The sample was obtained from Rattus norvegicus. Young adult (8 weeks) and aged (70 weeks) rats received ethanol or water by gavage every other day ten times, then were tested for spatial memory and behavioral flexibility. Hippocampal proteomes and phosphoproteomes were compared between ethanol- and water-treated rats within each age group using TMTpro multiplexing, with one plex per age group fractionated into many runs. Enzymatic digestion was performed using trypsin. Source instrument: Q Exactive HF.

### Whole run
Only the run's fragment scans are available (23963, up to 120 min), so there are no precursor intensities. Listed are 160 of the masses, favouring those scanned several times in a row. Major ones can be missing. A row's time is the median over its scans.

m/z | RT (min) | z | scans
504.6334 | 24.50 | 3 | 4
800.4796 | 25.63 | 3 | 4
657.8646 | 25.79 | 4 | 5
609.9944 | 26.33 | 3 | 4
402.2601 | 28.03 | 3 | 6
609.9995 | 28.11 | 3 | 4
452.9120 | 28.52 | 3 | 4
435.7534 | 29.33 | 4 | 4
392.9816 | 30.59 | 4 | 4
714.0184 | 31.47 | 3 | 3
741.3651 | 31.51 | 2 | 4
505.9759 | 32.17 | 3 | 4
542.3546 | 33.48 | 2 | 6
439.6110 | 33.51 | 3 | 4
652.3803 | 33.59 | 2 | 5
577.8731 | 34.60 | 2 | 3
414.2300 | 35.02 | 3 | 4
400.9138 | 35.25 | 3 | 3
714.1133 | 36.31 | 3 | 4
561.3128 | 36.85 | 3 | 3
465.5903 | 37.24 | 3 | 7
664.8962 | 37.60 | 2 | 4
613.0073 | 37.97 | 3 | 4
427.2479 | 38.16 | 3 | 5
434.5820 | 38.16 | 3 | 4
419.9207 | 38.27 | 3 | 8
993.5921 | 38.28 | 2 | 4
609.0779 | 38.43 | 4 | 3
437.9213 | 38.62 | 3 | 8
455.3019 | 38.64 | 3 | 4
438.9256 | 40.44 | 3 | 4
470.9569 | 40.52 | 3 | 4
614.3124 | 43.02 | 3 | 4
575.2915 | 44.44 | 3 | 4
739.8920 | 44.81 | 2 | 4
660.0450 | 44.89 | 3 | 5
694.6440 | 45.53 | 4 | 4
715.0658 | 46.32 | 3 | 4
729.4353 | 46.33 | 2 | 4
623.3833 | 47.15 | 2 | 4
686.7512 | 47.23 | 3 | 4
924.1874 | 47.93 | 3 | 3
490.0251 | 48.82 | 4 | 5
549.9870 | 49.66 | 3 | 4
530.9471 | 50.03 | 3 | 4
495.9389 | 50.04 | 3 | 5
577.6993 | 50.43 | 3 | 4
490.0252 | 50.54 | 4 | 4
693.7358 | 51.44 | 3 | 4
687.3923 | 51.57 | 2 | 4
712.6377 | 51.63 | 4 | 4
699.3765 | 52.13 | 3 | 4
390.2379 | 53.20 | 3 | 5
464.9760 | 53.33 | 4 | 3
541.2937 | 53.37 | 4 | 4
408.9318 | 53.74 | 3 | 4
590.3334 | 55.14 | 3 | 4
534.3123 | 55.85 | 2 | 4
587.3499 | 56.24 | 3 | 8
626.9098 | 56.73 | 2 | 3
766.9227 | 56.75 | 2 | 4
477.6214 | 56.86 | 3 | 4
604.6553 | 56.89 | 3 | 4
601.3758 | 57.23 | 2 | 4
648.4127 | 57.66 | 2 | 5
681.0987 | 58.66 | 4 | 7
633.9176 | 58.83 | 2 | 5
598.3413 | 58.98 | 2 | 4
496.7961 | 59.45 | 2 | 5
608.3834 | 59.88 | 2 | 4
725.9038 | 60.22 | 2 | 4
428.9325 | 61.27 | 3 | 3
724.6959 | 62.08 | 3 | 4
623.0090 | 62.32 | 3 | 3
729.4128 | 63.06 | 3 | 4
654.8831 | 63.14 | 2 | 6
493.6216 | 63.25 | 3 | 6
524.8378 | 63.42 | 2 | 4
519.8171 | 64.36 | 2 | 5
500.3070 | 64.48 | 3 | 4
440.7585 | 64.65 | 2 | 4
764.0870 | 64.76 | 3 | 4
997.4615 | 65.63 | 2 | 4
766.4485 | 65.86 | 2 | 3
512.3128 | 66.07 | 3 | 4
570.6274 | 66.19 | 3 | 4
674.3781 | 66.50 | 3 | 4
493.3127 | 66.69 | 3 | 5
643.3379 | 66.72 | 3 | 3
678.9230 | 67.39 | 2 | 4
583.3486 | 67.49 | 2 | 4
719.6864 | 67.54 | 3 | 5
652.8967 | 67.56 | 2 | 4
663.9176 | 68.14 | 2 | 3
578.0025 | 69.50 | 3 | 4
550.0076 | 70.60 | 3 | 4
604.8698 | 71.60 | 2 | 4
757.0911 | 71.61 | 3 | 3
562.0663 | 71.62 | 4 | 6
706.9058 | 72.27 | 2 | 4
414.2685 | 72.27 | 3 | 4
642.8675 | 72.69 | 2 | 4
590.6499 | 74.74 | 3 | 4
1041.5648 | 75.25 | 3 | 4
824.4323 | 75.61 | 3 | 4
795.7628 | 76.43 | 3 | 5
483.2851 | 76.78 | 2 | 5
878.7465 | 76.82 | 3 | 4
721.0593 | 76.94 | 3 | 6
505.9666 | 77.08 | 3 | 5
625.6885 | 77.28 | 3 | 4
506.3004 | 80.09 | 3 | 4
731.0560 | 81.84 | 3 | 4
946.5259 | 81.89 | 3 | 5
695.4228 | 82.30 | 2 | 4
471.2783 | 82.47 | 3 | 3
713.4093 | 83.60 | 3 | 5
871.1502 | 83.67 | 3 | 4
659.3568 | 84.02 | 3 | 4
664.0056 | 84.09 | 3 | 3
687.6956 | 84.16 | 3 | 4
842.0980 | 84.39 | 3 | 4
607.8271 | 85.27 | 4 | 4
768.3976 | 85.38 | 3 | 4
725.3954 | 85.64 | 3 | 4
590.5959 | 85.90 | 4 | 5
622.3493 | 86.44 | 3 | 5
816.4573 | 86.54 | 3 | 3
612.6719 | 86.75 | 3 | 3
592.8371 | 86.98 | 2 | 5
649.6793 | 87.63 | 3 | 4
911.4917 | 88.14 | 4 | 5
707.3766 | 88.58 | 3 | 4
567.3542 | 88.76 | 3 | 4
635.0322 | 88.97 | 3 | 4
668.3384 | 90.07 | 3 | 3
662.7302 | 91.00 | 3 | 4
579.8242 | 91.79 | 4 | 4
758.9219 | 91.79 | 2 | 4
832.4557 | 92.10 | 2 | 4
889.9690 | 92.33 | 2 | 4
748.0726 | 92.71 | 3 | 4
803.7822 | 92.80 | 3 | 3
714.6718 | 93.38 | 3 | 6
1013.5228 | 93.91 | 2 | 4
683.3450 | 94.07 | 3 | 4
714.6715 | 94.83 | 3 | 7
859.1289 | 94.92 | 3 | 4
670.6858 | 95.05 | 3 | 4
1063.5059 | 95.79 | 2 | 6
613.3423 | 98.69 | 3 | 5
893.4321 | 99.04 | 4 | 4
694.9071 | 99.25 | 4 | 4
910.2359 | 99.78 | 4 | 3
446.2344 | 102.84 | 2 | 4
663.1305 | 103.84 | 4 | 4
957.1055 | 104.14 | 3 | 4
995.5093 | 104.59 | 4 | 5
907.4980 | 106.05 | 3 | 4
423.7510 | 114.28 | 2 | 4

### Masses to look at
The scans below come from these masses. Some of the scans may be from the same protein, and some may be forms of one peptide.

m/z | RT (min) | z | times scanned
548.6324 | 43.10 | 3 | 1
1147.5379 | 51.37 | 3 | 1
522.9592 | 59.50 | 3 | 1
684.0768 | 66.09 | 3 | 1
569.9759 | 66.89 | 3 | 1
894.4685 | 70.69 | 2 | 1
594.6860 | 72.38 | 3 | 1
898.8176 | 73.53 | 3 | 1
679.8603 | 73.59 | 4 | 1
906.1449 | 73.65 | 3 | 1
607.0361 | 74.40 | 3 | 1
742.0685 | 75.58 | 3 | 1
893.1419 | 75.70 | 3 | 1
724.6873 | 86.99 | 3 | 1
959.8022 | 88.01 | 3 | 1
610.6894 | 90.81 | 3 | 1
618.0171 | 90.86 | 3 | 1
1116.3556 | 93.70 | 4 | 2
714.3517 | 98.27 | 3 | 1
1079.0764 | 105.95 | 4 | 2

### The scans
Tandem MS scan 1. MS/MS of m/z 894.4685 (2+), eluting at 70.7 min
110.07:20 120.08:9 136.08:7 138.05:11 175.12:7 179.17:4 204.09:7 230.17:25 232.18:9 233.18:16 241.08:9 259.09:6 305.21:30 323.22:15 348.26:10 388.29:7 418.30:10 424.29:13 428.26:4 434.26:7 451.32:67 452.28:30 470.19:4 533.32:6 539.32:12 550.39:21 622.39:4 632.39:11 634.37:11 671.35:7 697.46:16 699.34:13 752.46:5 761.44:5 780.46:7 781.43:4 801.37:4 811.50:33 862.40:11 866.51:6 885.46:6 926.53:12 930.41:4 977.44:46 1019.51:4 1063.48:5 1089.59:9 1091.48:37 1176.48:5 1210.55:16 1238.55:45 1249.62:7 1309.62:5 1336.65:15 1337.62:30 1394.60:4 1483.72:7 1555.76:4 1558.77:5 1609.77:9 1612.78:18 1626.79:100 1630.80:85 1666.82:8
Ion assignments:
* 120.08 = Imm-F
* 136.08 = Imm-Y
* 305.21 = whole tag
* 424.29 = a1+
* 451.32 = y1+
* 452.28 = b1+
* 539.32 = b2+
* 550.39 = y2+
* 671.35 = a3+
* 697.46 = y3+
* 699.34 = b3+
* 811.50 = y4+
* 862.40 = b4+
* 885.46 = prec-H2O++
* 926.53 = y5+
* 977.44 = b5+
* 1063.48 = a6+
* 1089.59 = y6+
* 1091.48 = b6+
* 1210.55 = a7+
* 1238.55 = b7+
* 1249.62 = y7+
* 1309.62 = a8+
* 1336.65 = y8+
* 1337.62 = b8+
Sequence: [TMTpro]-FSC[Carbamidomethyl]YDNFVK[TMTpro]
Estimated confidence: firm, 99%

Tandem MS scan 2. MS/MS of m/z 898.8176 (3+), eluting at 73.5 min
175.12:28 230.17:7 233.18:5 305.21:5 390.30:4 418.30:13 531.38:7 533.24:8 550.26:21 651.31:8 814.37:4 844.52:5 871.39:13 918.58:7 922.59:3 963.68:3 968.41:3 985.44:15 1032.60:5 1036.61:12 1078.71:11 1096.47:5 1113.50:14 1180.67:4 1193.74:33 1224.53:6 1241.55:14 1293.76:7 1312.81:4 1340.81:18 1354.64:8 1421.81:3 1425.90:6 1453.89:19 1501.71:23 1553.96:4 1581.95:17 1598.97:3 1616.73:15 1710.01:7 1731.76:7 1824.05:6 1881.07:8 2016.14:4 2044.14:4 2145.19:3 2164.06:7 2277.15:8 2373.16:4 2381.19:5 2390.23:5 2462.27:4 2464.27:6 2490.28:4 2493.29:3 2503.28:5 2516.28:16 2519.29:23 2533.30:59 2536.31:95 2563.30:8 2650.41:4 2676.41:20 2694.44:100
Ion assignments:
* 175.12 = y1+
* 305.21 = whole tag
* 390.30 = a1+
* 418.30 = b1+
* 531.38 = b2+
* 533.24 = y4-NH3+
* 550.26 = y4+
* 651.31 = y5+
* 814.37 = y6+
* 871.39 = y7+
* 963.68 = b3+
* 968.41 = y8-NH3+
* 985.44 = y8+
* 1078.71 = b4+
* 1096.47 = y9-NH3+
* 1113.50 = y9+
* 1193.74 = b5+
* 1224.53 = y10-NH3+
* 1241.55 = y10+
* 1312.81 = a6+
* 1340.81 = b6+
* 1354.64 = y11+
* 1425.90 = a7+
* 1453.89 = b7+
* 1501.71 = y12+
* 1553.96 = a8+
* 1581.95 = b8+
* 1616.73 = y13+
* 1710.01 = b9+
* 1731.76 = y14+
* 1824.05 = b10+
* 1881.07 = b11+
* 2016.14 = a12+
* 2044.14 = b12+
* 2145.19 = b13+
* 2164.06 = y15+
* 2277.15 = y16+
* 2694.44 = prec+
Sequence: [TMTpro]-LIK[TMTpro]DDFLQQNGYTPYDR
Estimated confidence: firm, 99%

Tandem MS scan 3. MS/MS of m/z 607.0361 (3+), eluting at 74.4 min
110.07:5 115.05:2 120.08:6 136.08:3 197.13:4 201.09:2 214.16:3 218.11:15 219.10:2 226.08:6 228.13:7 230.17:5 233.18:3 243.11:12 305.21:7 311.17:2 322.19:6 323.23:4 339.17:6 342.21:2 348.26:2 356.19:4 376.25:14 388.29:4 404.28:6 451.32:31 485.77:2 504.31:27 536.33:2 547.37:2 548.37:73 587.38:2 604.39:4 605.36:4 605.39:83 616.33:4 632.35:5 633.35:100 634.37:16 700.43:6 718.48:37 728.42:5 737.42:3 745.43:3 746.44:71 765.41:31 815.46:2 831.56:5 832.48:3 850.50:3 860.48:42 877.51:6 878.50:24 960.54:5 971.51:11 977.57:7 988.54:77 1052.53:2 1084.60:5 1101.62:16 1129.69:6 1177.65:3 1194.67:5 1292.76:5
Ion assignments:
* 228.13 = internal LN
* 243.11 = internal NQ
* 305.21 = whole tag
* 348.26 = a1+
* 356.19 = internal LNQ
* 376.25 = b1+
* 451.32 = y1+
* 504.31 = b2+
* 548.37 = y2+
* 587.38 = y3-H2O+
* 605.36 = a3+
* 605.39 = y3+
* 616.33 = b3-NH3+
* 633.35 = b3+
* 718.48 = y4+
* 728.42 = b4-H2O+
* 746.44 = b4+
* 831.56 = y5+
* 832.48 = a5+
* 860.48 = b5+
* 960.54 = a6+
* 971.51 = b6-NH3+
* 988.54 = b6+
* 1084.60 = b7-NH3+
* 1101.62 = b7+
Sequence: [TMTpro]-AQELNQLLGPK[TMTpro]
Estimated confidence: firm, 99%

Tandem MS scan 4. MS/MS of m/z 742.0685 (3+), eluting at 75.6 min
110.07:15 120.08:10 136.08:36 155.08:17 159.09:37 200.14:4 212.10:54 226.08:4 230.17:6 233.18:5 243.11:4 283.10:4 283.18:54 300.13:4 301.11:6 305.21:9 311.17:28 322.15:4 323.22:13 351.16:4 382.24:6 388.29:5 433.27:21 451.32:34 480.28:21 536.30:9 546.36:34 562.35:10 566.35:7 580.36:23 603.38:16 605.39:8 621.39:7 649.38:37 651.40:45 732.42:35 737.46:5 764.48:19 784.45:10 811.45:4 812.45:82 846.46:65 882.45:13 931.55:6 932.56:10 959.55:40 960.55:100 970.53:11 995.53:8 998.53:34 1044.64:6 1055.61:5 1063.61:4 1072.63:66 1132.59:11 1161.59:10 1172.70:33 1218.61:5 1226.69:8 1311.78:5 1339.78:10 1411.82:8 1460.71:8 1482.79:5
Ion assignments:
* 136.08 = Imm-Y
* 159.09 = Imm-W
* 300.13 = internal GNQ
* 305.21 = whole tag
* 451.32 = y1+
* 536.30 = b3+
* 562.35 = y2-H2O+
* 580.36 = y2+
* 621.39 = a4+
* 649.38 = b4+
* 651.40 = y3+
* 764.48 = y4+
* 784.45 = a5+
* 812.45 = b5+
* 970.53 = a6+
* 998.53 = b6+
* 1063.61 = y7+
* 1161.59 = b7+
* 1218.61 = b8+
* 1460.71 = b10+
Sequence: [TMTpro]-GSSLYWYGNQLAEK[TMTpro]
Estimated confidence: firm, 99%

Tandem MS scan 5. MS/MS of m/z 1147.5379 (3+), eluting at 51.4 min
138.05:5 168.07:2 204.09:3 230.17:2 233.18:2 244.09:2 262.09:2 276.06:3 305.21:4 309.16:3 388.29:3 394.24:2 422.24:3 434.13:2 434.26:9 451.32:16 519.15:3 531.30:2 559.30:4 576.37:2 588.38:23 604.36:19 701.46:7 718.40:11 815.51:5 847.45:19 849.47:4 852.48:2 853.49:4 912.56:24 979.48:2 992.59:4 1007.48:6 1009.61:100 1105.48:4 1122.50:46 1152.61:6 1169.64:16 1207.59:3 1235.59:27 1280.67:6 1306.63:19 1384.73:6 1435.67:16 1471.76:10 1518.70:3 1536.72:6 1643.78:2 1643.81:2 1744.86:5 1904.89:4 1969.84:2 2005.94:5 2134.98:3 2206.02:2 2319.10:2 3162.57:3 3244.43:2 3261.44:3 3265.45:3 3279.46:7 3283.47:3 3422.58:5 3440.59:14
Ion assignments:
* 244.09 = internal NE
* 262.09 = internal TC[Carbamidomethyl]
* 276.06 = internal C[Carbamidomethyl]D
* 305.21 = whole tag
* 309.16 = internal PPN
* 422.24 = internal PPNL
* 434.13 = internal C[Carbamidomethyl]TGD
* 434.26 = b1+
* 451.32 = y1+
* 519.15 = internal NEC[Carbamidomethyl]D
* 559.30 = internal PPNLH
* 576.37 = a3+
* 588.38 = y2+
* 604.36 = b3+
* 701.46 = y3+
* 718.40 = b4+
* 815.51 = y4+
* 847.45 = b5+
* 912.56 = y5+
* 979.48 = a6+
* 992.59 = y6-NH3+
* 1007.48 = b6+
* 1009.61 = y6+
* 1105.48 = b7-NH3+
* 1122.50 = b7+
* 1152.61 = y7-NH3+
* 1169.64 = y7+
* 1207.59 = a8+
* 1235.59 = b8+
* 1280.67 = y8-NH3+
* 1306.63 = b9+
* 1384.73 = y9+
* 1435.67 = b10+
* 1471.76 = y10+
* 1518.70 = b11-H2O+
* 1536.72 = b11+
* 1643.81 = y12+
* 1744.86 = y13+
* 1904.89 = y14+
* 1969.84 = b15+
* 2005.94 = y15+
* 2134.98 = y16+
* 2206.02 = y17+
* 2319.10 = y18+
* 3440.59 = prec+
Sequence: [TMTpro]-EAVNEC[Carbamidomethyl]DIAETC[Carbamidomethyl]TGDSSQC[Carbamidomethyl]PPNLHK[TMTpro]
Estimated confidence: firm, 99%

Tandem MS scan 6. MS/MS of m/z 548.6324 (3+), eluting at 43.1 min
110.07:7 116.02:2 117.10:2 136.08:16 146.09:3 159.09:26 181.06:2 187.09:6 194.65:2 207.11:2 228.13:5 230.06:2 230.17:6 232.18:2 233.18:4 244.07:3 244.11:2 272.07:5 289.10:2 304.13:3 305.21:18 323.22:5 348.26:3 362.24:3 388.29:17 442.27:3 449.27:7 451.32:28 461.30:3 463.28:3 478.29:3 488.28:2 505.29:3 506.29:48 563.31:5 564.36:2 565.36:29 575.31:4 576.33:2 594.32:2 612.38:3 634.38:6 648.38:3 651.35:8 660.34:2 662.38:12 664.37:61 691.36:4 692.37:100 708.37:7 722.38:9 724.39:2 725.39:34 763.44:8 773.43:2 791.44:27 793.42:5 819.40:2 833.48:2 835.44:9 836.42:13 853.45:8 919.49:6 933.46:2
Ion assignments:
* 159.09 = Imm-W
* 228.13 = internal VQ
* 244.11 = internal GW
* 289.10 = internal QC[Carbamidomethyl]
* 305.21 = whole tag
* 362.24 = b1+
* 449.27 = b2+
* 451.32 = y1+
* 478.29 = a3+
* 488.28 = b3-H2O+
* 506.29 = b3+
* 565.36 = y2+
* 664.37 = a4+
* 692.37 = b4+
* 708.37 = y3-NH3+
* 725.39 = y3+
* 763.44 = a5+
* 773.43 = b5-H2O+
* 791.44 = b5+
* 835.44 = y4-H2O+
* 836.42 = y4-NH3+
* 853.45 = y4+
* 919.49 = b6+
Sequence: [TMTpro]-GSGWVQC[Carbamidomethyl]NK[TMTpro]
Estimated confidence: firm, 99%

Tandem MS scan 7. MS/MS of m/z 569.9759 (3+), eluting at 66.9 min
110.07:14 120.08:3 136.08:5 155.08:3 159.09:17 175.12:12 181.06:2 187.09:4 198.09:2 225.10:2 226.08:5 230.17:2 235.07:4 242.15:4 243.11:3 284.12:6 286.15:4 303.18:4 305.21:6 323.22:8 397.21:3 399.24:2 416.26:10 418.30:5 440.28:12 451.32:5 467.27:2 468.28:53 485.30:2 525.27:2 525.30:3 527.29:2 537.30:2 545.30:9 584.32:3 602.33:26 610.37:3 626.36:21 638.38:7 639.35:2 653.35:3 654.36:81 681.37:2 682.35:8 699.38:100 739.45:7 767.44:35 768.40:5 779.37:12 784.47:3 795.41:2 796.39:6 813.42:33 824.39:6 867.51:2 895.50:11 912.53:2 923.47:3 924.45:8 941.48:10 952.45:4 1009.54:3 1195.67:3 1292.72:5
Ion assignments:
* 136.08 = Imm-Y
* 155.08 = internal PG
* 159.09 = Imm-W
* 175.12 = y1+
* 242.15 = internal LQ
* 243.11 = internal QN
* 284.12 = internal PGE
* 286.15 = y2-NH3+
* 303.18 = y2+
* 305.21 = whole tag
* 397.21 = internal PGEL
* 399.24 = y3-NH3+
* 416.26 = y3+
* 440.28 = a1+
* 468.28 = b1+
* 525.27 = internal PGELQ
* 527.29 = y4-H2O+
* 545.30 = y4+
* 584.32 = y5-H2O+
* 602.33 = y5+
* 626.36 = a2+
* 654.36 = b2+
* 681.37 = y6-H2O+
* 682.35 = y6-NH3+
* 699.38 = y6+
* 739.45 = a3+
* 767.44 = b3+
* 795.41 = y7-H2O+
* 796.39 = y7-NH3+
* 813.42 = y7+
* 867.51 = a4+
* 895.50 = b4+
* 923.47 = y8-H2O+
* 924.45 = y8-NH3+
* 941.48 = y8+
* 1009.54 = b5+
Sequence: [TMTpro]-YWLQNPGELQR
Estimated confidence: firm, 99%

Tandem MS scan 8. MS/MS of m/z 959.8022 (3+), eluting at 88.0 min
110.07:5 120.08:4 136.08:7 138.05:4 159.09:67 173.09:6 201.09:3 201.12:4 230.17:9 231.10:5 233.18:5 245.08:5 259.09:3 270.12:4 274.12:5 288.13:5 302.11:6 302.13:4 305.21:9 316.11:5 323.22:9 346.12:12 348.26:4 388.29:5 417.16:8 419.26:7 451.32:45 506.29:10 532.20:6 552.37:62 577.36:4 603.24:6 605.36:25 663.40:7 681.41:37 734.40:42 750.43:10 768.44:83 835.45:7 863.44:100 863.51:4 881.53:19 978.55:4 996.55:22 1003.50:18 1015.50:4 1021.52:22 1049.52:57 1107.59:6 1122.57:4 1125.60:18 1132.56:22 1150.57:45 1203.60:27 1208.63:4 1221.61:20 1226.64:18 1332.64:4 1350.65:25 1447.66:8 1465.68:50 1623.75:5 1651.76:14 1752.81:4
Ion assignments:
* 159.09 = Imm-W
* 173.09 = internal TA
* 201.09 = internal AE
* 201.12 = internal LS
* 231.10 = internal TE
* 245.08 = internal ED
* 259.09 = internal EE
* 270.12 = internal WT-H2O
* 274.12 = internal DW-CO
* 288.13 = internal WT
* 302.11 = internal DW
* 302.13 = internal TAE
* 305.21 = whole tag
* 316.11 = internal AED
* 346.12 = internal TED
* 417.16 = internal TAED
* 419.26 = b1+
* 451.32 = y1+
* 506.29 = b2+
* 532.20 = internal EDWT
* 552.37 = y2+
* 577.36 = a3+
* 605.36 = b3+
* 663.40 = y3-H2O+
* 681.41 = y3+
* 734.40 = b4+
* 750.43 = y4-H2O+
* 768.44 = y4+
* 835.45 = a5+
* 863.44 = b5+
* 881.53 = y5+
* 978.55 = y6-H2O+
* 996.55 = y6+
* 1021.52 = a6+
* 1049.52 = b6+
* 1107.59 = y7-H2O+
* 1122.57 = a7+
* 1125.60 = y7+
* 1132.56 = b7-H2O+
* 1150.57 = b7+
* 1203.60 = b8-H2O+
* 1208.63 = y8-H2O+
* 1221.61 = b8+
* 1226.64 = y8+
* 1332.64 = b9-H2O+
* 1350.65 = b9+
* 1447.66 = b10-H2O+
* 1465.68 = b10+
* 1623.75 = a11+
* 1651.76 = b11+
* 1752.81 = b12+
Sequence: [TMTpro]-NSVEEWTAEDWTEDLSETK[TMTpro]
Estimated confidence: firm, 99%

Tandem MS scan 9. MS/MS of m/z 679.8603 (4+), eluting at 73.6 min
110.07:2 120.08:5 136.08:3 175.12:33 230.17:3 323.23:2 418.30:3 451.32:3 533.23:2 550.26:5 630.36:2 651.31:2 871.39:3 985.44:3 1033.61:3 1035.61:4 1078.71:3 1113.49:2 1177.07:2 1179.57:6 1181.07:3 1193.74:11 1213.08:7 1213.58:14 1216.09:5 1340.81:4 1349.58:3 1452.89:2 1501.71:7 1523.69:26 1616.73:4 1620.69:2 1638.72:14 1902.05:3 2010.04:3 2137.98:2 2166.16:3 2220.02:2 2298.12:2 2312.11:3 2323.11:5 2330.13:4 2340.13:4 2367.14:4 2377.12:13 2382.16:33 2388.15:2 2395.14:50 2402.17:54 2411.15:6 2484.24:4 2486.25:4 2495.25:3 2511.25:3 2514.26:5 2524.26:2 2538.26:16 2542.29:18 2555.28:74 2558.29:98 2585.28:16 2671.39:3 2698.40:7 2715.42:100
Ion assignments: nothing assigned
Sequence: no peptide assigned

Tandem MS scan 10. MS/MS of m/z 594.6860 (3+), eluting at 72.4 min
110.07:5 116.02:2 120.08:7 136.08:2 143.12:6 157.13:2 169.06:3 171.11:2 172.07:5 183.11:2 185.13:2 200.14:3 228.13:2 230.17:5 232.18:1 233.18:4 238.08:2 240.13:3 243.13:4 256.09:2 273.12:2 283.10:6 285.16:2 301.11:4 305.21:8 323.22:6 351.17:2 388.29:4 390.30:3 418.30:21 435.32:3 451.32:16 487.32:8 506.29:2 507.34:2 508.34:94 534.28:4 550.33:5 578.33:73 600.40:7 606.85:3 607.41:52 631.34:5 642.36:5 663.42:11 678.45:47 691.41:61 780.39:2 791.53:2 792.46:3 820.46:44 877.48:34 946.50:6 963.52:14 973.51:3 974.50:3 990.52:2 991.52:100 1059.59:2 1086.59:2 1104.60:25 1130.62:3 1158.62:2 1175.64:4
Ion assignments:
* 143.12 = internal AV-CO
* 157.13 = internal IA-CO
* 171.11 = internal AV
* 172.07 = internal GN
* 185.13 = internal IA
* 200.14 = internal NI-CO
* 228.13 = internal NI
* 243.13 = internal IE
* 283.10 = internal EGN-H2O
* 285.16 = internal GNI
* 301.11 = internal EGN
* 305.21 = whole tag
* 390.30 = a1+
* 418.30 = b1+
* 451.32 = y1+
* 508.34 = y2+
* 550.33 = a2+
* 578.33 = b2+
* 607.41 = y3+
* 663.42 = a3+
* 678.45 = y4+
* 691.41 = b3+
* 791.53 = y5+
* 792.46 = a4+
* 820.46 = b4+
* 877.48 = b5+
* 963.52 = a6+
* 973.51 = b6-H2O+
* 974.50 = b6-NH3+
* 991.52 = b6+
* 1086.59 = b7-H2O+
* 1104.60 = b7+
* 1158.62 = b8-NH3+
* 1175.64 = b8+
Sequence: [TMTpro]-LC[Carbamidomethyl]IEGNIAVGK[TMTpro]
Estimated confidence: firm, 99%

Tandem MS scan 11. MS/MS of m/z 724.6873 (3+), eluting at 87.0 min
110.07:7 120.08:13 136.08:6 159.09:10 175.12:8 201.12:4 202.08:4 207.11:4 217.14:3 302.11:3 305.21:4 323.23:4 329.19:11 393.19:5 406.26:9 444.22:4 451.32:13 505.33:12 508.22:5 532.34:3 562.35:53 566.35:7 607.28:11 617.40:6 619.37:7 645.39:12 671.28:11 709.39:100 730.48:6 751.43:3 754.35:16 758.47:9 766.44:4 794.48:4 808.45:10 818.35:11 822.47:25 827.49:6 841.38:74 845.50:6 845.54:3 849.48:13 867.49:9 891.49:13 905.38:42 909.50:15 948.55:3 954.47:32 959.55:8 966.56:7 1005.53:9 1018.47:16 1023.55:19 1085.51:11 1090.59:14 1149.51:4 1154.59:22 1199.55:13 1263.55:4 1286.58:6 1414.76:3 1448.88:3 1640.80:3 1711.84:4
Ion assignments:
* 120.08 = Imm-F
* 136.08 = Imm-Y
* 175.12 = y1+
* 201.12 = internal LS
* 202.08 = internal SN
* 305.21 = whole tag
* 329.19 = y3-CH4SO+
* 393.19 = y3+
* 406.26 = b1+
* 444.22 = y4-CH4SO+
* 505.33 = b2+
* 508.22 = y4+
* 562.35 = b3+
* 607.28 = y5-CH4SO+
* 645.39 = b4-CH4SO+
* 671.28 = y5+
* 709.39 = b4+
* 754.35 = y6-CH4SO+
* 758.47 = b5-CH4SO+
* 794.48 = a5+
* 818.35 = y6+
* 822.47 = b5+
* 841.38 = y7-CH4SO+
* 845.50 = b6-CH4SO+
* 891.49 = b6-H2O+
* 905.38 = y7+
* 909.50 = b6+
* 954.47 = y8-CH4SO+
* 959.55 = b7-CH4SO+
* 1005.53 = b7-H2O+
* 1018.47 = y8+
* 1023.55 = b7+
* 1085.51 = y9-CH4SO+
* 1090.59 = b8-CH4SO+
* 1149.51 = y9+
* 1154.59 = b8+
* 1199.55 = y10-CH4SO+
* 1263.55 = y10+
* 1286.58 = y11-CH4SO+
Sequence: [TMTpro]-TVGM[Oxidation]LSNMISFYDM[Oxidation]AR
Estimated confidence: firm, 99%
Probably co-isolated: [TMTpro]-NISFTVWDVGGQDK[TMTpro], 3+, precursor 725.40. Ions: y1+ 451.32, b2+ 532.34, y2+ 566.35, b3+ 619.37, y4+ 751.43, b4+ 766.44, y5+ 808.45, b5+ 867.49, b6+ 966.56

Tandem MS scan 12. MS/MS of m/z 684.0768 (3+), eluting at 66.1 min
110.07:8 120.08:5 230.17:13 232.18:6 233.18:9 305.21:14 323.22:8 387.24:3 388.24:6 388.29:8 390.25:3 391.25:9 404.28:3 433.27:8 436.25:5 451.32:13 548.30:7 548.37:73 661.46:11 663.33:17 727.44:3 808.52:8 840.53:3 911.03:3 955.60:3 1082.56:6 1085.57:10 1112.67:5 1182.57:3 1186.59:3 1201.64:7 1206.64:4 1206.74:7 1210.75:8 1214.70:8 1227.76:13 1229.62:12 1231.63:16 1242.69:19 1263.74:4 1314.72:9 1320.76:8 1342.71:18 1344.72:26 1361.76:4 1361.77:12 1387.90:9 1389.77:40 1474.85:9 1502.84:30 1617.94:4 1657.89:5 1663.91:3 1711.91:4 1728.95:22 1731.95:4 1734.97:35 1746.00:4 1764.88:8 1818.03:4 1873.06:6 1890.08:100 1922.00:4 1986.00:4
Ion assignments:
* 120.08 = Imm-F
* 305.21 = whole tag
* 433.27 = b1+
* 451.32 = y1+
* 548.30 = b2+
* 548.37 = y2+
* 661.46 = y3+
* 663.33 = b3+
* 727.44 = internal K[TMTpro]FF
* 808.52 = y4+
* 840.53 = internal K[TMTpro]FFL
* 955.60 = y5+
* 1214.70 = a5+
* 1242.69 = b5+
* 1361.77 = a6+
* 1387.90 = y6+
* 1389.77 = b6+
* 1474.85 = a7+
* 1502.84 = b7+
* 1617.94 = y8+
Sequence: [TMTpro]-QDDK[TMTpro]FFLPK[TMTpro]
Estimated confidence: firm, 99%

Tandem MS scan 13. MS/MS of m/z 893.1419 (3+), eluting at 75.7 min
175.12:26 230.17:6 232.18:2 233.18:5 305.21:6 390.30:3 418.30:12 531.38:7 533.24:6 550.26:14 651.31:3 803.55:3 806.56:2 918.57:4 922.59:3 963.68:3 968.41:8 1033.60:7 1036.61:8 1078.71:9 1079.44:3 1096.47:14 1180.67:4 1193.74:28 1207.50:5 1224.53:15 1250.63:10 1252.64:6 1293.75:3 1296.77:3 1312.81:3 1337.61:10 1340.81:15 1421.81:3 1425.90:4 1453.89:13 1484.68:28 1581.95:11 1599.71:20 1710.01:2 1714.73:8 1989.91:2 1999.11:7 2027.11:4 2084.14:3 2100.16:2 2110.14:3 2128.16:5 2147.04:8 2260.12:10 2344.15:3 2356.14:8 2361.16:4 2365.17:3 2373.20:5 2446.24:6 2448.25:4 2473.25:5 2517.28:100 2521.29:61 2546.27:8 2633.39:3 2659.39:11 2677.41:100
Relative to scan 2, this peptide measures about 17.03 Da lighter. Recurring here: scan 2's b5+, b6+, b7+, b8+, b9+, y1+, y4+ and y5+. Shifted by that mass: scan 2's b12+ to 2027.11, b13+ to 2128.16, y8+ to 968.41, y9+ to 1096.47, y10+ to 1224.53.
Ion assignments:
* 175.12 = y1+
* 305.21 = whole tag
* 390.30 = a1+
* 418.30 = b1+
* 531.38 = b2+
* 533.24 = y4-NH3+
* 550.26 = y4+
* 651.31 = y5+
* 963.68 = b3+
* 968.41 = y8+
* 1078.71 = b4+
* 1079.44 = y9-NH3+
* 1096.47 = y9+
* 1193.74 = b5+
* 1207.50 = y10-NH3+
* 1224.53 = y10+
* 1312.81 = a6+
* 1337.61 = y11+
* 1340.81 = b6+
* 1425.90 = a7+
* 1453.89 = b7+
* 1484.68 = y12+
* 1581.95 = b8+
* 1599.71 = y13+
* 1710.01 = b9+
* 1714.73 = y14+
* 1999.11 = a12+
* 2027.11 = b12+
* 2100.16 = a13+
* 2110.14 = b13-H2O+
* 2128.16 = b13+
* 2147.04 = y15+
* 2260.12 = y16+
* 2677.41 = prec+
Sequence: [TMTpro]-LIK[TMTpro]DDFLQQN[Ammonia-loss]GYTPYDR
Estimated confidence: fair, 70%
Could also be: other [speculative, 30%]

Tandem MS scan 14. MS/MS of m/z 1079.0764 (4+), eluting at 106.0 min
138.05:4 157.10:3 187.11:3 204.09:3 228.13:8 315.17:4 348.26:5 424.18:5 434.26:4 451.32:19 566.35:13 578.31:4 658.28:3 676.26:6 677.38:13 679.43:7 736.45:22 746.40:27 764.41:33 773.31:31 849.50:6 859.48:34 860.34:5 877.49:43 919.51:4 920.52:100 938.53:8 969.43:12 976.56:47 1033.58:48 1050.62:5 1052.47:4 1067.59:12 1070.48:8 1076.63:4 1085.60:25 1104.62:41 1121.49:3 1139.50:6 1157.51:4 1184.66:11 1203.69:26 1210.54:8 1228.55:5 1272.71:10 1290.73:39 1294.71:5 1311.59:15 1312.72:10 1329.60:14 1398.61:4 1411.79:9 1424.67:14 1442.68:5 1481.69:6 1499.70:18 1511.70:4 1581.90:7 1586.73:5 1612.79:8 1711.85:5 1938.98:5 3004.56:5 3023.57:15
Ion assignments:
* 157.10 = internal VG
* 187.11 = internal SV
* 228.13 = internal VQ
* 315.17 = internal GAVS
* 424.18 = internal PPGGD
* 434.26 = b1+
* 451.32 = y1+
* 566.35 = y2+
* 578.31 = b3+
* 677.38 = b4+
* 679.43 = y3+
* 736.45 = y4+
* 746.40 = b5-H2O+
* 764.41 = b5+
* 849.50 = a6+
* 859.48 = b6-H2O+
* 877.49 = b6+
* 920.52 = y5-H2O+
* 938.53 = y5+
* 976.56 = b7+
* 1033.58 = b8+
* 1067.59 = y6-H2O+
* 1076.63 = a9+
* 1085.60 = y6+
* 1104.62 = b9+
* 1184.66 = y7+
* 1203.69 = b10+
* 1272.71 = b11-H2O+
* 1290.73 = b11+
* 1294.71 = y8-H2O+
* 1312.72 = y8+
* 1411.79 = y9+
* 1581.90 = y11+
* 3023.57 = y26+
Sequence: [TMTpro]-EGSVSIVGAVSPPGGDFSDPVTSATLGIVQVFW[Oxidation]GLDK[TMTpro]
Estimated confidence: good, 90%

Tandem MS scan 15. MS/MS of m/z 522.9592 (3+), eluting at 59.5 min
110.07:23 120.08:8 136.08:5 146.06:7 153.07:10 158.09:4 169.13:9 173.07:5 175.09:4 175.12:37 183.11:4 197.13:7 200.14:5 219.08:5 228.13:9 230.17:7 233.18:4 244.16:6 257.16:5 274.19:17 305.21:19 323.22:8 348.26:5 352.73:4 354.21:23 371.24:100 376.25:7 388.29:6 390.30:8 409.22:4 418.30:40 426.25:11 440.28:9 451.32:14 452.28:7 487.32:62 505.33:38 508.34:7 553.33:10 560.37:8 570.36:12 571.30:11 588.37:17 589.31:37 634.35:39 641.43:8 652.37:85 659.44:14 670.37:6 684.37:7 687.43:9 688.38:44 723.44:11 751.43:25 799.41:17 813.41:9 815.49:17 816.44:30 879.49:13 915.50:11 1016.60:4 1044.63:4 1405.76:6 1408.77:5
Ion assignments:
* 158.09 = y1-NH3+
* 169.13 = internal PV-CO
* 175.12 = y1+
* 197.13 = internal PV
* 200.14 = internal VQ-CO
* 228.13 = internal VQ
* 257.16 = y2-NH3+
* 274.19 = y2+
* 305.21 = whole tag
* 354.21 = y3-NH3+
* 371.24 = y3+
* 390.30 = a1+
* 418.30 = b1+
* 487.32 = b2-H2O+
* 505.33 = b2+
* 571.30 = y4-H2O+
* 588.37 = b3-CH4SO+
* 589.31 = y4+
* 634.35 = b3-H2O+
* 652.37 = b3+
* 687.43 = b4-CH4SO+
* 688.38 = y5+
* 723.44 = a4+
* 751.43 = b4+
* 799.41 = y6-NH3+
* 815.49 = b5-CH4SO+
* 816.44 = y6+
* 879.49 = b5+
* 915.50 = y7+
Sequence: [TMTpro]-LSM[Oxidation]VQVW[Dioxidation]PVR
Estimated confidence: good, 90%

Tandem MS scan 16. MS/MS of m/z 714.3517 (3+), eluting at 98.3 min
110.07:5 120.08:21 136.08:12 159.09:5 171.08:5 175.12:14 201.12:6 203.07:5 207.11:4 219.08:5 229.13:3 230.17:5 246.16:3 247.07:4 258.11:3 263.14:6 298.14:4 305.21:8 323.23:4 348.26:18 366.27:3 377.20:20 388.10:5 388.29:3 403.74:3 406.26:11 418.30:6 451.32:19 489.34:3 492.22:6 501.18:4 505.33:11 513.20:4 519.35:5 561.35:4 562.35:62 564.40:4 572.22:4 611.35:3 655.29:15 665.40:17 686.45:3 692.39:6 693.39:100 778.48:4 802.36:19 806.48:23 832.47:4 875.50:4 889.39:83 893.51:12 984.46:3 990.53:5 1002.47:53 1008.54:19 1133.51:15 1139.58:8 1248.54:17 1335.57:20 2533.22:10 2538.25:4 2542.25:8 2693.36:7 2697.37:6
Compared with scan 11, the neutral mass is about 31.01 Da lighter. Shared peaks include scan 11's b1+, b2+, b3+ and y1+.
Ion assignments:
* 120.08 = Imm-F
* 136.08 = Imm-Y
* 175.12 = y1+
* 201.12 = internal LS
* 203.07 = internal SN[Deamidated]
* 219.08 = internal N[Deamidated]M-CO
* 229.13 = y2-NH3+
* 246.16 = y2+
* 247.07 = internal N[Deamidated]M
* 305.21 = whole tag
* 377.20 = y3+
* 406.26 = b1+
* 492.22 = y4+
* 505.33 = b2+
* 513.20 = internal SFYD
* 562.35 = b3+
* 655.29 = y5+
* 665.40 = a4+
* 693.39 = b4+
* 778.48 = a5+
* 802.36 = y6+
* 806.48 = b5+
* 875.50 = b6-H2O+
* 889.39 = y7+
* 893.51 = b6+
* 984.46 = y8-H2O+
* 990.53 = b7-H2O+
* 1002.47 = y8+
* 1008.54 = b7+
* 1133.51 = y9+
* 1139.58 = b8+
* 1248.54 = y10+
* 1335.57 = y11+
Sequence: [TMTpro]-TVGMLSN[Deamidated]MISFYDMAR
Estimated confidence: firm, 99%

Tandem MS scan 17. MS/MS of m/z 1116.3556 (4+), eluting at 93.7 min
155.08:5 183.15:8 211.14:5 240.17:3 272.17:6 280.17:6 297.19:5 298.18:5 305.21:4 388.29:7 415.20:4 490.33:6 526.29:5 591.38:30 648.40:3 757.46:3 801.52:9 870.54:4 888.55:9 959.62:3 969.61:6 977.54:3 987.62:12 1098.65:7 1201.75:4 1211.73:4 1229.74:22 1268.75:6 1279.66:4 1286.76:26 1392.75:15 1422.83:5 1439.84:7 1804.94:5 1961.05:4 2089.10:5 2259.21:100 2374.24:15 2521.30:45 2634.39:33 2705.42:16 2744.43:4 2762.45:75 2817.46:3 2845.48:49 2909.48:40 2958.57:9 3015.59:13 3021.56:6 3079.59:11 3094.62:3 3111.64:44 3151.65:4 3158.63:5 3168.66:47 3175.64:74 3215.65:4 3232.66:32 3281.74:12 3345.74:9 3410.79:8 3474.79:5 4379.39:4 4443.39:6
Ion assignments:
* 155.08 = internal GP
* 183.15 = internal PL-CO
* 211.14 = internal PL
* 272.17 = y2+
* 280.17 = internal PLS-H2O
* 298.18 = internal PLS
* 305.21 = whole tag
* 415.20 = internal PGIM[Oxidation]
* 490.33 = internal GK[TMTpro]
* 526.29 = internal PLSVE
* 591.38 = b3+
* 801.52 = b5+
* 870.54 = b6-H2O+
* 888.55 = b6+
* 959.62 = a7+
* 969.61 = b7-H2O+
* 977.54 = y8+
* 987.62 = b7+
* 1098.65 = b8-H2O+
* 1201.75 = a9+
* 1211.73 = b9-H2O+
* 1229.74 = b9+
* 1268.75 = b10-H2O+
* 1279.66 = y11+
* 1286.76 = b10+
* 1392.75 = y12+
* 1422.83 = b12-H2O+
* 1804.94 = y16+
* 1961.05 = y17+
* 2089.10 = y18+
* 2259.21 = y20+
* 2374.24 = y21+
* 2521.30 = y22+
* 2634.39 = y23+
* 2705.42 = y24+
* 2744.43 = y25-H2O+
* 2762.45 = y25+
* 2845.48 = y26-CH4SO+
* 2909.48 = y26+
* 2958.57 = y27-CH4SO+
* 3015.59 = y28-CH4SO+
* 3079.59 = y28+
* 3158.63 = y29-H2O+
* 3215.65 = y30-H2O+
Sequence: TGK[TMTpro]PLSVELGPGIM[Oxidation]GAIFDGIQRPLSDISSQTQSIYIPR
Estimated confidence: tentative, 55%
Could also be: TGK[TMTpro]PLSVELGP[Oxidation]GIMGAIFDGIQRPLSDISSQTQSIYIPR [tentative, 45%]
The doubt is over which residue is modified.

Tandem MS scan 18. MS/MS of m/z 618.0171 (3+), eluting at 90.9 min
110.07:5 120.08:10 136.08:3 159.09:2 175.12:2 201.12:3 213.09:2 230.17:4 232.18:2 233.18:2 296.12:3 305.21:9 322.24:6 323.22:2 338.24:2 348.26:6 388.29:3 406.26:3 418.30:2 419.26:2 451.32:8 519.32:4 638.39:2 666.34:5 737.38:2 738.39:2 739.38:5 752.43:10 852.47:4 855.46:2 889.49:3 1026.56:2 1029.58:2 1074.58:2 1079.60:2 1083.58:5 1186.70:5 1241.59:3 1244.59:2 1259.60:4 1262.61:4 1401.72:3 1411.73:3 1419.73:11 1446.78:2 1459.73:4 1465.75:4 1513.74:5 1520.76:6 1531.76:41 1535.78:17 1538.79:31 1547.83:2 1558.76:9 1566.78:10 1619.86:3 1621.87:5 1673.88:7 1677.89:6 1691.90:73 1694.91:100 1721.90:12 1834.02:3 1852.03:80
Ion assignments: nothing assigned
Sequence: unassigned

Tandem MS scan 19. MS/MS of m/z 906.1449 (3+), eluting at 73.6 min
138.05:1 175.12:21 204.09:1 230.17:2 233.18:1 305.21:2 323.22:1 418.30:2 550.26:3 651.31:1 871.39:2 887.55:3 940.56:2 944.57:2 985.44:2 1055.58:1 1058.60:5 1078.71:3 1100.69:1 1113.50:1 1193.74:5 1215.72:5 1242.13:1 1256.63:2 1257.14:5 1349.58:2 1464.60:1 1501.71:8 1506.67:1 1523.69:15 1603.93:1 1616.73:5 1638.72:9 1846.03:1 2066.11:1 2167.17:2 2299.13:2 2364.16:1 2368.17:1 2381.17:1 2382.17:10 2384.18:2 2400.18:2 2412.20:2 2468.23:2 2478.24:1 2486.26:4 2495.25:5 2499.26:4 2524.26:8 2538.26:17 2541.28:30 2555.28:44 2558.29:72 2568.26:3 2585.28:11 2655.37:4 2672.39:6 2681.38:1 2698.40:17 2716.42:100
Against scan 2, the neutral mass is about 21.98 Da heavier. The peaks in common include that scan's b4+, y1+, y4+, y5+, y7+, y8+, y9+ and y12+. Moved by the same mass: that scan's b5+ to 1215.72, b8+ to 1603.93, b10+ to 1846.03, b12+ to 2066.11, b13+ to 2167.17.
Ion assignments:
* 175.12 = y1+
* 305.21 = whole tag
* 418.30 = b1+
* 550.26 = y4+
* 651.31 = y5+
* 871.39 = y7+
* 985.44 = y8+
* 1078.71 = b4+
* 1113.50 = y9+
* 1215.72 = b5+
* 1501.71 = y12+
* 1603.93 = b8+
* 1638.72 = y13+
* 1846.03 = b10+
* 2066.11 = b12+
* 2167.17 = b13+
* 2299.13 = y16+
* 2716.42 = prec+
Sequence: [TMTpro]-LIK[TMTpro]DDFLQQNGYTPYDR and a sodium ion in place of a proton (+21.982 Da), position not fixed by the fragments
Estimated confidence: good, 90%

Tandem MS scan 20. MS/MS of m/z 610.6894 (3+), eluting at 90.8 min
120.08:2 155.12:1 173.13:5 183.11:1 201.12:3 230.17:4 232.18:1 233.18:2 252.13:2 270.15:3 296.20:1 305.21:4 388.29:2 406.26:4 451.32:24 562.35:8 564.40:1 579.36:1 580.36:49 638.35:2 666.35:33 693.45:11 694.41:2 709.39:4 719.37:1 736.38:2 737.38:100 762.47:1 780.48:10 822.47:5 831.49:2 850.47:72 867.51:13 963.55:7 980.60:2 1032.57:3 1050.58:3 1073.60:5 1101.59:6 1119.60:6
Ion assignments:
* 173.13 = internal LS-CO
* 183.11 = internal LS-H2O
* 201.12 = internal LS
* 305.21 = whole tag
* 406.26 = b1+
* 451.32 = y1+
* 562.35 = y2-H2O+
* 580.36 = y2+
* 638.35 = a3+
* 666.35 = b3+
* 693.45 = y3+
* 709.39 = a4+
* 719.37 = b4-H2O+
* 737.38 = b4+
* 762.47 = y4-H2O+
* 780.48 = y4+
* 822.47 = a5+
* 850.47 = b5+
* 867.51 = y5+
* 963.55 = b6+
* 980.60 = y6+
* 1032.57 = b7-H2O+
* 1050.58 = b7+
* 1119.60 = b8-H2O+
Sequence: [TMTpro]-TMEALLSSIEK[TMTpro]
Estimated confidence: firm, 99%

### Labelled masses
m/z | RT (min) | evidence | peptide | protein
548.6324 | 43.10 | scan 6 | [TMTpro]-GSGWVQC[Carbamidomethyl]NK[TMTpro] | Adam11
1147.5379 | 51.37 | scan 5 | [TMTpro]-EAVNEC[Carbamidomethyl]DIAETC[Carbamidomethyl]TGDSSQC[Carbamidomethyl]PPNLHK[TMTpro] | Adam11
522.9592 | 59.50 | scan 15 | [TMTpro]-LSM[Oxidation]VQVW[Dioxidation]PVR | Atp6v1a
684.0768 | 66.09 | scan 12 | [TMTpro]-QDDK[TMTpro]FFLPK[TMTpro] | Ide
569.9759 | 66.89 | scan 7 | [TMTpro]-YWLQNPGELQR | Acy3
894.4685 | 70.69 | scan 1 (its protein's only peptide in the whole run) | [TMTpro]-FSC[Carbamidomethyl]YDNFVK[TMTpro] | C9h2orf69 (rests on one peptide)
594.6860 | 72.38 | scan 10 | [TMTpro]-LC[Carbamidomethyl]IEGNIAVGK[TMTpro] | Dguok
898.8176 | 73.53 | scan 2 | [TMTpro]-LIK[TMTpro]DDFLQQNGYTPYDR | Atp6v1a
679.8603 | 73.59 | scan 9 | unknown | -
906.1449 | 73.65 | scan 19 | [TMTpro]-LIK[TMTpro]DDFLQQNGYTPYDR plus a sodium ion in place of a proton (+21.982 Da), site not determined | Atp6v1a
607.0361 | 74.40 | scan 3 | [TMTpro]-AQELNQLLGPK[TMTpro] | Acy3
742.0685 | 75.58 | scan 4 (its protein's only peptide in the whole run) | [TMTpro]-GSSLYWYGNQLAEK[TMTpro] | Ipcef1 (rests on one peptide)
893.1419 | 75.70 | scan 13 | [TMTpro]-LIK[TMTpro]DDFLQQN[Ammonia-loss]GYTPYDR (uncertain) | Atp6v1a, if the peptide is right
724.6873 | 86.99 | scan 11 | [TMTpro]-TVGM[Oxidation]LSNMISFYDM[Oxidation]AR | Atp6v1a
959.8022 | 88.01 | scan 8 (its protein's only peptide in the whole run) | [TMTpro]-NSVEEWTAEDWTEDLSETK[TMTpro] | Ubap2 (rests on one peptide)
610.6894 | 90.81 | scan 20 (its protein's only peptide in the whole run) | [TMTpro]-TMEALLSSIEK[TMTpro] | Prtfdc1 (rests on one peptide)
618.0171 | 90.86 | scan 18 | unknown | -
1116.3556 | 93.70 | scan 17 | TGK[TMTpro]PLSVELGPGIM[Oxidation]GAIFDGIQRPLSDISSQTQSIYIPR (site uncertain) | Atp6v1a
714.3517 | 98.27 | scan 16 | [TMTpro]-TVGMLSN[Deamidated]MISFYDMAR | Atp6v1a
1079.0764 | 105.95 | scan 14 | [TMTpro]-EGSVSIVGAVSPPGGDFSDPVTSATLGIVQVFW[Oxidation]GLDK[TMTpro] | Atp6v1a

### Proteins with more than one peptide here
- Scans 2, 11, 14, 15, 16, 17 and 19: 5 peptides of V-type proton ATPase catalytic subunit A (Atp6v1a, A0A1W2Q641). These scans cover residues 128-166, 249-258, 447-483, 560-576 and 583-598 of its 663 residues. Scan 13 may belong here too.
- Scans 3 and 7: 2 peptides of N-acyl-aromatic-L-amino acid amidohydrolase (carboxylate-forming) (Acy3, Q5M876). These scans cover residues 33-43 and 93-103 of its 319 residues.
- Scans 5 and 6: 2 peptides of ADAM metallopeptidase domain 11 (Adam11, D4A6U1). These scans cover residues 470-494 and 550-558 of its 794 residues.